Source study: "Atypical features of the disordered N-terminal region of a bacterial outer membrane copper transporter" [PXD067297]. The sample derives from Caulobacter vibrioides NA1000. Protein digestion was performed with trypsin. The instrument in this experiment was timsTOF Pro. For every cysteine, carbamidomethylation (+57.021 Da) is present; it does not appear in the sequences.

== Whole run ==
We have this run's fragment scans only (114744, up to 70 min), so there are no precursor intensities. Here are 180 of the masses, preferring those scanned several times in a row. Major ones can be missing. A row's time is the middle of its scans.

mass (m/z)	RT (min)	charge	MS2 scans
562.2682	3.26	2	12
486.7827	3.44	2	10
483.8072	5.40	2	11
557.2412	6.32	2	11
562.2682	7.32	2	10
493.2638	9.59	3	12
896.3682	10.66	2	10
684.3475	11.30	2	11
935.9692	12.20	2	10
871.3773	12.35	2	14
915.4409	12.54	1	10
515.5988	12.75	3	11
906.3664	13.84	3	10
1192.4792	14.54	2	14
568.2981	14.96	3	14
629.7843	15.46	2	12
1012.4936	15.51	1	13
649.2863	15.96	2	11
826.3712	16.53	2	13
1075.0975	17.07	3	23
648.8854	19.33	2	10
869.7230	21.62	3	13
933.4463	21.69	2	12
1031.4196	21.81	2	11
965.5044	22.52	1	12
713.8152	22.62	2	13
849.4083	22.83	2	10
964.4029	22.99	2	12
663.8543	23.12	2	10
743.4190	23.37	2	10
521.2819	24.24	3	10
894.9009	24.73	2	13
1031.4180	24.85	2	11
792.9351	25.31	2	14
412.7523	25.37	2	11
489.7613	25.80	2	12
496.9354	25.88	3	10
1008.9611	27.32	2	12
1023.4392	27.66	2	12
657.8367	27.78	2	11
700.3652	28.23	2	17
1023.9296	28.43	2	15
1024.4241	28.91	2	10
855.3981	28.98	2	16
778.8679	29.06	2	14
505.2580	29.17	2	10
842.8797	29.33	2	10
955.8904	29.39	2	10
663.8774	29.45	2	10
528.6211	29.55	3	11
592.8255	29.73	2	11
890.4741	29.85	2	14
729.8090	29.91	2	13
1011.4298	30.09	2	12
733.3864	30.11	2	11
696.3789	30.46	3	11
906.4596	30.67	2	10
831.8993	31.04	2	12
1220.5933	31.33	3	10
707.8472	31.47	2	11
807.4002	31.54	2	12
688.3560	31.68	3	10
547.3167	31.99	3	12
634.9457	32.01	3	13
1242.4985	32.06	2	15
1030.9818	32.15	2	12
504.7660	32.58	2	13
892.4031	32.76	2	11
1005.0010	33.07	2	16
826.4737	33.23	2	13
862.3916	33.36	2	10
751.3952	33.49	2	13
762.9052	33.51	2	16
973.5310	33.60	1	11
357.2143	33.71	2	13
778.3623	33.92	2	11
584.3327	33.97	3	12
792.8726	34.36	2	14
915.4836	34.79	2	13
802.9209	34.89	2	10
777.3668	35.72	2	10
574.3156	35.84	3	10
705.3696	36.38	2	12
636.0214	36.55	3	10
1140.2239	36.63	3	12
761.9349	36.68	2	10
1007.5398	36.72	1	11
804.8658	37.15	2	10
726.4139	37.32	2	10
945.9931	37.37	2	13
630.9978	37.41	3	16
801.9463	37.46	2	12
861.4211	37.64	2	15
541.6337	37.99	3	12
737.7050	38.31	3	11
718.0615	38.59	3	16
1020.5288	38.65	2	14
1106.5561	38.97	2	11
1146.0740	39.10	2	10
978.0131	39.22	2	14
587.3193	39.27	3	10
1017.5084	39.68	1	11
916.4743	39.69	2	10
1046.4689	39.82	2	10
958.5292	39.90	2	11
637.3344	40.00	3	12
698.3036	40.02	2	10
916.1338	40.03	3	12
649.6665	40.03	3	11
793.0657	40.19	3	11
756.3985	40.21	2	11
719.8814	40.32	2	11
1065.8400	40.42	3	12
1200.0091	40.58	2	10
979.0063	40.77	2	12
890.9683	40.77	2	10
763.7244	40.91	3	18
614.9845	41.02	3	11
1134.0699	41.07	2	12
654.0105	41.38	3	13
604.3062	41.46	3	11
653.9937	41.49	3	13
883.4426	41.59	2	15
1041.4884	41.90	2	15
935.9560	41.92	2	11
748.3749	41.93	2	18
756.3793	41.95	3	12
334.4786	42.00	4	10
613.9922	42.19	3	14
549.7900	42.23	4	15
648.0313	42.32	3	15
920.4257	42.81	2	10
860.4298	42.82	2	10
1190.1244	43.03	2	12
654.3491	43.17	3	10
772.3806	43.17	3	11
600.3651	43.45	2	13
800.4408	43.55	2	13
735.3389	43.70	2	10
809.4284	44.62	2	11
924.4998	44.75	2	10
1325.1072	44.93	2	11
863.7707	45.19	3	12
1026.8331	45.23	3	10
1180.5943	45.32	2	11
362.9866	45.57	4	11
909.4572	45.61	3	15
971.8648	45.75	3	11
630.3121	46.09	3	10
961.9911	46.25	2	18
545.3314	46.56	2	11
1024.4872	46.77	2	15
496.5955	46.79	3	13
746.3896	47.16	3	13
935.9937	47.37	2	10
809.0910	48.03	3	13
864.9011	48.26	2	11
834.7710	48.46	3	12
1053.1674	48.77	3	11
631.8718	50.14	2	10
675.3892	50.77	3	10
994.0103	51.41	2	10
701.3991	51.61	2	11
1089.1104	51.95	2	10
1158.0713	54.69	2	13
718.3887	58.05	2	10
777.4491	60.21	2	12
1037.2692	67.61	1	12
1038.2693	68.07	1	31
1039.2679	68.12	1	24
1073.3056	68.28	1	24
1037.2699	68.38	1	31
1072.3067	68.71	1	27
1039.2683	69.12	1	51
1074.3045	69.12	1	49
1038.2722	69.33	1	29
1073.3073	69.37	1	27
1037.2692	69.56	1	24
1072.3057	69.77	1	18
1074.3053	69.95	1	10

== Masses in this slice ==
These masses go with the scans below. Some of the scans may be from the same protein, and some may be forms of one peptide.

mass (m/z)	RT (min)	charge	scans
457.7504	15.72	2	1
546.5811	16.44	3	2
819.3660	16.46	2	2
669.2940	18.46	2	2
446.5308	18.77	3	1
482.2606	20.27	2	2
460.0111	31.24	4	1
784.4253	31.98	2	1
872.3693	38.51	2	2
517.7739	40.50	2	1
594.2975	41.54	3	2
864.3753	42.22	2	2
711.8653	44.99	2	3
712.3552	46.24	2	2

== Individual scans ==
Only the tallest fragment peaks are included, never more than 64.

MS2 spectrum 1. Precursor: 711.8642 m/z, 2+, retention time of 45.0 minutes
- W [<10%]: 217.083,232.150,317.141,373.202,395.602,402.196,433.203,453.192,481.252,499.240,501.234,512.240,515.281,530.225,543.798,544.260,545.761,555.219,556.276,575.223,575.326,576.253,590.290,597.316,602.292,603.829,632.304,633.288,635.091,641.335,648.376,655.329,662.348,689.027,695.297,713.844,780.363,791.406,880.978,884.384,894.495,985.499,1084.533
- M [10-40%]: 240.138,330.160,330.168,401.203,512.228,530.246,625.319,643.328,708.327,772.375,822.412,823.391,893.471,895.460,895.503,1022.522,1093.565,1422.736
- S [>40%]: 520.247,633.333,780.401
Ranking: {"SELAELFLSSNGR": "99%"}
Source protein: Conserved hypothetical membrane protein (CCNA_02260, A0A0H3C9Y9)
Assigned peaks:
  217.083 b2
  330.168 b3
  401.203 b4
  402.196 internal-LSSN
  512.240 b5-H2O
  520.247 y5
  530.246 b5
  603.829 y11 2+
  625.319 b6-H2O
  633.333 y6
  643.328 b6
  780.401 y7
  1022.522 y9
  1093.565 y10

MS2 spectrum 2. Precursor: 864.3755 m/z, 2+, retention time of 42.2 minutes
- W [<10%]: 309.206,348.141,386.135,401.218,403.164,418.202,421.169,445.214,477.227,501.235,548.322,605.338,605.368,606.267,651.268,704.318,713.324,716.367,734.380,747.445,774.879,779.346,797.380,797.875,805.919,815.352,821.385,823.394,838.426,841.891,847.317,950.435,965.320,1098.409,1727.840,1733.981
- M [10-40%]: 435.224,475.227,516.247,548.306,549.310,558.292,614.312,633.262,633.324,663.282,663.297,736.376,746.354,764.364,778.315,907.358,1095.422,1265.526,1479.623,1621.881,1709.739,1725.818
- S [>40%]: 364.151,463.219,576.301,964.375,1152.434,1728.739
Ranking: {"TFDVLGMGEDGMGEGGR": "80%", "TFDVLGMGEDGMGGGER": "5%"}
The fragments do not clearly separate these candidates.
Assigned peaks (first sequence):
  364.151 b3
  418.202 y4
  435.224 a4
  463.219 b4
  475.227 y5
  548.306 a5
  558.292 b5-H2O
  576.301 b5
  606.267 y6
  633.262 y13 2+
  633.324 b6
  663.282 y7
  746.354 b7-H2O
  764.364 b7
  778.315 y8
  821.385 b8
  907.358 y9
  950.435 b9
  964.375 y10
  1095.422 y11
  1152.434 y12
  1265.526 y13
  1479.623 y15

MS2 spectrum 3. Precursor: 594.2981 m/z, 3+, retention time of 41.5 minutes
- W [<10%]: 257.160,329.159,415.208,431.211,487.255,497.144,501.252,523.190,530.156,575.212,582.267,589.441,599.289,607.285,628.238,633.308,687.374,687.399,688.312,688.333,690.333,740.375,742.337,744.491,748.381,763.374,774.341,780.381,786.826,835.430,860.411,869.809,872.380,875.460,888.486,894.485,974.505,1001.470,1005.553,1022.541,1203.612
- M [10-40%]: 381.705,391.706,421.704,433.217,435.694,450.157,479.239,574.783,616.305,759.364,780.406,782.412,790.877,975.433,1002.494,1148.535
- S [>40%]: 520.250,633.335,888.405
Against scan 1, this peptide measures about 358.16 Da heavier. The peaks in common include that scan's y5, y6, y7 and y9. Shifted by that mass: scan 1's b3 to 688.333 (b6 here), b4 to 759.364 (b7 here), b5 to 888.405 (b8 here).
Ranking: {"SDRSELAELFLSSNGR": "90%"}
Source protein: Conserved hypothetical membrane protein (CCNA_02260, A0A0H3C9Y9)
Assigned peaks:
  329.159 y3-NH3
  381.705 y7-H2O 2+
  415.208 y4-H2O
  433.217 y4
  435.694 b8-H2O 2+
  501.252 b9 2+
  520.250 y5
  574.783 b10 2+
  616.305 y6-NH3
  633.335 y6
  688.333 b6
  742.337 b7-NH3
  759.364 b7
  763.374 y7-NH3
  780.406 y7
  860.411 a8
  875.460 y8-H2O
  888.405 b8
  1022.541 y9

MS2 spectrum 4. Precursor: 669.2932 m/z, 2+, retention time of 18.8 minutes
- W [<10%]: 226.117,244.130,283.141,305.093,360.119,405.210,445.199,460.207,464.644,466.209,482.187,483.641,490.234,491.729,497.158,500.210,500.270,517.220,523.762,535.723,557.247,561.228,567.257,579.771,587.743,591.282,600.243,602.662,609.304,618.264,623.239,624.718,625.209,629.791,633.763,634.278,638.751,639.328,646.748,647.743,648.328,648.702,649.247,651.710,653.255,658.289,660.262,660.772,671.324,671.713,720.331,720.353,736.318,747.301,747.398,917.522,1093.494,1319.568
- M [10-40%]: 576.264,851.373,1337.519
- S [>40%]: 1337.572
Ranking: {"ADGDKMEWTER": "99%"}
Source protein: Amelogenin/CpxP-related protein (CCNA_03997, A0A0H3J1T3)
Assigned peaks:
  405.210 y3
  490.234 y7 2+
  567.257 y9-H2O 2+
  576.264 y9 2+
  591.282 y4
  600.243 b6-H2O
  618.264 b6
  633.763 y10 2+
  660.772 precursor-NH3 2+
  720.331 y5
  747.301 b7
  851.373 y6

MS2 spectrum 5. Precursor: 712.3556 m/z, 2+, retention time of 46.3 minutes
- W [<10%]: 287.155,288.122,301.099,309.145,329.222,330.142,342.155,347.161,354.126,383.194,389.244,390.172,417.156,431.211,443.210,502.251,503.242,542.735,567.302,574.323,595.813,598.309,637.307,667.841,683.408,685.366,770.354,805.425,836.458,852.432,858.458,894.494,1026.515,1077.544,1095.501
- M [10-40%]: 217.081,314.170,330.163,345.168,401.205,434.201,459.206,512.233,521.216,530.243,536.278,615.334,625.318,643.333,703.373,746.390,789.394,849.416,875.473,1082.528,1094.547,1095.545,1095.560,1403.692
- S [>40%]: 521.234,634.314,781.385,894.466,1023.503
Relative to scan 1, this peptide measures about 0.98 Da heavier. Shared peaks include that scan's b2, b3, b4, b5 and b6. Moved by the same mass: scan 1's y5 to 521.234, y6 to 634.314, y7 to 781.385, y9 to 1023.503, y10 to 1094.547.
Ranking: {"SELAELFLSSN(deam)GR": "85%", "something else": "15%"}
Source protein: Conserved hypothetical membrane protein (CCNA_02260, A0A0H3C9Y9)
Assigned peaks:
  217.081 b2
  309.145 y6-NH3 2+
  314.170 internal-ELA
  330.142 y3-NH3
  330.163 b3
  347.161 y3
  383.194 b4-H2O
  401.205 b4
  434.201 y4
  443.210 internal-ELAE
  502.251 a5
  512.233 b5-H2O
  521.234 y5
  530.243 b5
  595.813 y11-NH3 2+
  615.334 a6
  625.318 b6-H2O
  634.314 y6
  643.333 b6
  781.385 y7
  894.466 y8
  1023.503 y9
  1077.544 b10
  1094.547 y10
  1095.545 y10 isotope

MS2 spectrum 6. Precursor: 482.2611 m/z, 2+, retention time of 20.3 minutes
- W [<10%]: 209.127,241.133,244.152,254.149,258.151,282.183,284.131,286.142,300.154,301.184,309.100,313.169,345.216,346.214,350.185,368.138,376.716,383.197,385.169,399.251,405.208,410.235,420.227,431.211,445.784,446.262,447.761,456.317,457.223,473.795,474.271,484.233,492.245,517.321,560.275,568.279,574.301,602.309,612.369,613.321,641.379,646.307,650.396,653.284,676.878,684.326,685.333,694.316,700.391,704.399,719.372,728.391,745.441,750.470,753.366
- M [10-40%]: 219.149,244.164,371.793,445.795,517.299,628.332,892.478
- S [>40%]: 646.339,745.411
Ranking: {"AFVEATTPK": "99%"}
Source protein: Amelogenin/CpxP-related protein (CCNA_03997, A0A0H3J1T3)
Assigned peaks:
  244.164 y2
  300.154 internal-VEA
  345.216 y3
  446.262 y4
  517.299 y5
  628.332 y6-H2O
  646.339 y6
  728.391 y7-NH3
  745.411 y7
  892.478 y8

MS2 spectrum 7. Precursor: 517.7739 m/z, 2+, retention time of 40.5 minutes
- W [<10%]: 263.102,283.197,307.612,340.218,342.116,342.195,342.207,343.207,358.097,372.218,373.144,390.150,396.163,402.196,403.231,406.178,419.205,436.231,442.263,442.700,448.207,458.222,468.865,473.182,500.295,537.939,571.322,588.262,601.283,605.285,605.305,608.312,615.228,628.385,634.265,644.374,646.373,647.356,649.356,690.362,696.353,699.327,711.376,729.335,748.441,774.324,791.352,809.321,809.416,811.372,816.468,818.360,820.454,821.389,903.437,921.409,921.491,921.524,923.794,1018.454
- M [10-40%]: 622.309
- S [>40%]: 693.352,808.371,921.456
Ranking: {"ILDAWNFR": "99%"}
Source protein: O-antigen ligase related enzyme (CCNA_02386, A0A0H3C8Y2)
Assigned peaks:
  342.207 b3
  419.205 y3-NH3
  436.231 y3
  605.285 y4-NH3
  622.309 y4
  693.352 y5
  791.352 y6-NH3
  808.371 y6
  903.437 y7-H2O
  921.456 y7

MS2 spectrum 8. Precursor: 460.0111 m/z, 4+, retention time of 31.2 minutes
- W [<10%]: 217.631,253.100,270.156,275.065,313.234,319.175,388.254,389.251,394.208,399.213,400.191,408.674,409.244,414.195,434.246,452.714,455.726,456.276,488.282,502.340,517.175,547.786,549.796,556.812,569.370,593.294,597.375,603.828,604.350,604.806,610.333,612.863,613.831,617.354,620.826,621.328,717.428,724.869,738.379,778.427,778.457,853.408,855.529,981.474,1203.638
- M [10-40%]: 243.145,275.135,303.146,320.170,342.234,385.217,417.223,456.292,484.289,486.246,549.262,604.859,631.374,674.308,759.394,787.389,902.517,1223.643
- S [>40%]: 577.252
Ranking: {"LRDVLQLRPDQDGALK": "90%"}
Source protein: Amelogenin/CpxP-related protein (CCNA_03997, A0A0H3J1T3)
Assigned peaks:
  385.217 b3
  388.254 y4
  456.292 a4
  484.289 b4
  556.812 y10 2+
  597.375 b5
  620.826 y11 2+
  1223.643 y11-NH3

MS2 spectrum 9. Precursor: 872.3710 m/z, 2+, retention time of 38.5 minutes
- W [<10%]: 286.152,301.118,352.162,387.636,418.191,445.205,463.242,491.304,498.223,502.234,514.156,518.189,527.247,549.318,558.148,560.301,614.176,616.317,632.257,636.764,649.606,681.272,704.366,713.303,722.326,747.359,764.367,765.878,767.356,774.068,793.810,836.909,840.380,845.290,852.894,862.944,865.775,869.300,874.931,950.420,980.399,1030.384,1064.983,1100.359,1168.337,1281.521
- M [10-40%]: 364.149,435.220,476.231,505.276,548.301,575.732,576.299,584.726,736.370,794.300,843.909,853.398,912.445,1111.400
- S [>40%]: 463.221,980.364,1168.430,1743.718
Ranking: {"TFDVLGMGEDGM(ox)GEGGR": "70%", "TFDVLGMGEDGM(ox)GGGER": "15%"}
The fragments do not clearly separate these candidates.
Assigned peaks (first sequence):
  364.149 b3
  435.220 a4
  445.205 b4-H2O
  463.221 b4
  548.301 a5
  576.299 b5
  584.726 y12 2+
  632.257 y13-H2O 2+
  736.370 a7
  764.367 b7
  794.300 y8
  950.420 b9
  980.364 y10
  1111.400 y11
  1168.430 y12
  1281.521 y13
  1743.718 precursor

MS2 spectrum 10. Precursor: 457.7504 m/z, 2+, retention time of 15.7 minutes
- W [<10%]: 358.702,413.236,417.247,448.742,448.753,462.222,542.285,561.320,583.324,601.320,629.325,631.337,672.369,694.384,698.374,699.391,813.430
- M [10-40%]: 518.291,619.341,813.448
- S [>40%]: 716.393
Ranking: {"TPPTTLER": "99%"}
Source protein: Amelogenin/CpxP-related protein (CCNA_03997, A0A0H3J1T3)
Assigned peaks:
  358.702 y6 2+
  417.247 y3
  448.742 precursor-H2O 2+
  518.291 y4
  542.285 internal-PTTLE
  619.341 y5
  716.393 y6
  813.448 y7

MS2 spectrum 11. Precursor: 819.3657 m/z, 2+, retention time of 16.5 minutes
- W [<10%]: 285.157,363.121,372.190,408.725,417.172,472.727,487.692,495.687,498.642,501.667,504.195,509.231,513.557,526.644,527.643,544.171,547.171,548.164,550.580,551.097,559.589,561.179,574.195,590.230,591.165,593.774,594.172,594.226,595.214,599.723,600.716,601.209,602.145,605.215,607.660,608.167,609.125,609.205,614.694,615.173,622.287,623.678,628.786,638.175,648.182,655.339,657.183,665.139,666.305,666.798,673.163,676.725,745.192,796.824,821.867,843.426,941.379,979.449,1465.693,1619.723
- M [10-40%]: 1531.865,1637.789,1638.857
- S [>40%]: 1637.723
Ranking: {"GDKADGDKMEWTER": "60%", "something else": "40%"}
Source protein: Amelogenin/CpxP-related protein (CCNA_03997, A0A0H3J1T3), if the peptide is right
Assigned peaks:
  372.190 b4
  979.449 y7
  1465.693 y12
  1637.723 precursor

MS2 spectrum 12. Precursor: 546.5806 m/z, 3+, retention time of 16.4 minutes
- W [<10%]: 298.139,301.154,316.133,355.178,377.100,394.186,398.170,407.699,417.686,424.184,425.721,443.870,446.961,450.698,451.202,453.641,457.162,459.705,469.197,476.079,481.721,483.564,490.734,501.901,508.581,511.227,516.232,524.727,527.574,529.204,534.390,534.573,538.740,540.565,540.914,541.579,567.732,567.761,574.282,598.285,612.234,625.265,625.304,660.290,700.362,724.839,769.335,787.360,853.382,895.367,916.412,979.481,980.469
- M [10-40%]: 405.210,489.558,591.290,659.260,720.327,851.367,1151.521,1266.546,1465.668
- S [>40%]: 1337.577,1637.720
Compared with scan 4, this peptide measures about 300.15 Da heavier. Shared peaks include that scan's y3, y4, y5 and y6.
Ranking: {"GDKADGDKMEWTER": "99%"}
Source protein: Amelogenin/CpxP-related protein (CCNA_03997, A0A0H3J1T3)
Assigned peaks:
  301.154 b3
  316.133 internal-EW
  394.186 b8 2+
  405.210 y3
  450.698 b9-H2O 2+
  451.202 b9-H2O 2+ isotope
  459.705 b9 2+
  469.197 b5-H2O
  481.721 y7-NH3 2+
  527.574 y13 3+
  538.740 y8-H2O 2+
  591.290 y4
  625.265 y10-NH3 2+
  659.260 b7
  660.290 y11-H2O 2+
  720.327 y5
  724.839 y12-NH3 2+
  769.335 b8-H2O
  787.360 b8
  851.367 y6
  979.481 y7
  1151.521 y9
  1266.546 y10
  1337.577 y11
  1465.668 y12
  1637.720 precursor

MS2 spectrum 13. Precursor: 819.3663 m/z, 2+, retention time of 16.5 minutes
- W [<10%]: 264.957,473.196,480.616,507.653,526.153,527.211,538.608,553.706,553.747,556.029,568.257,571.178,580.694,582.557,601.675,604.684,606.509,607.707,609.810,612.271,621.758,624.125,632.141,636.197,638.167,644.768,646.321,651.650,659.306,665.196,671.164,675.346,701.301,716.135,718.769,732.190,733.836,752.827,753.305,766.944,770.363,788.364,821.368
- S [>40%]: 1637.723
Ranking: {"GDKADGDKMEWTER": "60%", "something else": "40%"}
Source protein: Amelogenin/CpxP-related protein (CCNA_03997, A0A0H3J1T3), if the peptide is right
Assigned peaks:
  527.211 b6-NH3
  1637.723 precursor

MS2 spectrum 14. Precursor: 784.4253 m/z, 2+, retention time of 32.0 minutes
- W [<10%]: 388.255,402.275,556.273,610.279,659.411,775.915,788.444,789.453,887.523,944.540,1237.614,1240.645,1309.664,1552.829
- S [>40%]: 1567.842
Ranking: {"DVLQLRPDQDGALK": "60%", "something else": "40%"}
Source protein: Amelogenin/CpxP-related protein (CCNA_03997, A0A0H3J1T3), if the peptide is right
Assigned peaks:
  388.255 y4
  775.915 precursor-NH3 2+
  1237.614 b11
  1240.645 y11
  1567.842 precursor

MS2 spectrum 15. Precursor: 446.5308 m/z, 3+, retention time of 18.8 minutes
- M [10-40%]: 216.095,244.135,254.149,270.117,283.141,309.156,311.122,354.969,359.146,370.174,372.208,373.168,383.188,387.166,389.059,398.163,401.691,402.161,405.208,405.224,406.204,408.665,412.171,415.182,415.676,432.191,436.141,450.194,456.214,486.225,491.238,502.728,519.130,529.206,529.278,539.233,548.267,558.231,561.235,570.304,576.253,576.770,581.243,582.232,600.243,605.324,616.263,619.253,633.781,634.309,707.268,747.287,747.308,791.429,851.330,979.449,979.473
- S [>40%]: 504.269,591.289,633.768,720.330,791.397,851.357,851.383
Same neutral mass as scan 4, at another charge and at about the same time. Recurring here: that scan's b7, y3, y4, y5, y6, y9 2+ and y10 2+.
Ranking: {"ADGDKMEWTER": "99%"}
Source protein: Amelogenin/CpxP-related protein (CCNA_03997, A0A0H3J1T3)
Assigned peaks:
  216.095 a3
  405.208 y3
  432.191 internal-GDKM
  539.233 y8-NH3 2+
  576.253 y9 2+
  582.232 b10 2+
  591.289 y4
  600.243 b6-H2O
  633.768 y10 2+
  720.330 y5
  747.308 b7
  851.383 y6
  979.473 y7

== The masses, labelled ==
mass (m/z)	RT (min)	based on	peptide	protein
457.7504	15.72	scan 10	TPPTTLER	Amelogenin/CpxP-related protein (A0A0H3J1T3)
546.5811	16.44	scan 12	GDKADGDKMEWTER	Amelogenin/CpxP-related protein (A0A0H3J1T3)
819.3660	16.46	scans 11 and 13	GDKADGDKMEWTER (uncertain)	Amelogenin/CpxP-related protein (A0A0H3J1T3), if the peptide is right
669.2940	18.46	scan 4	ADGDKMEWTER	Amelogenin/CpxP-related protein (A0A0H3J1T3)
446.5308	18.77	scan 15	ADGDKMEWTER	Amelogenin/CpxP-related protein (A0A0H3J1T3)
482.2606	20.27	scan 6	AFVEATTPK	Amelogenin/CpxP-related protein (A0A0H3J1T3)
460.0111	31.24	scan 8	LRDVLQLRPDQDGALK	Amelogenin/CpxP-related protein (A0A0H3J1T3)
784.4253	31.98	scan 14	DVLQLRPDQDGALK (uncertain)	Amelogenin/CpxP-related protein (A0A0H3J1T3), if the peptide is right
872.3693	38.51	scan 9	TFDVLGMGEDGM(ox)GEGGR (uncertain)	-
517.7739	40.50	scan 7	ILDAWNFR	O-antigen ligase related enzyme (A0A0H3C8Y2)
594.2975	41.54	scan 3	SDRSELAELFLSSNGR	Conserved hypothetical membrane protein (A0A0H3C9Y9)
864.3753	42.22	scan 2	TFDVLGMGEDGMGEGGR (uncertain)	-
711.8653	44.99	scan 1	SELAELFLSSNGR	Conserved hypothetical membrane protein (A0A0H3C9Y9)
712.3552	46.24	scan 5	SELAELFLSSN(deam)GR	Conserved hypothetical membrane protein (A0A0H3C9Y9)

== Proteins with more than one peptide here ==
- Scans 1, 3 and 5: 2 peptides of Conserved hypothetical membrane protein (CCNA_02260, A0A0H3C9Y9). These scans cover residues 2-17 of its 134 residues.
- Scans 4, 6, 8, 10, 12 and 15: 5 peptides of Amelogenin/CpxP-related protein (CCNA_03997, A0A0H3J1T3). These scans cover residues 86-110 and 123-144 of its 220 residues. Scans 11, 13 and 14 may belong here too.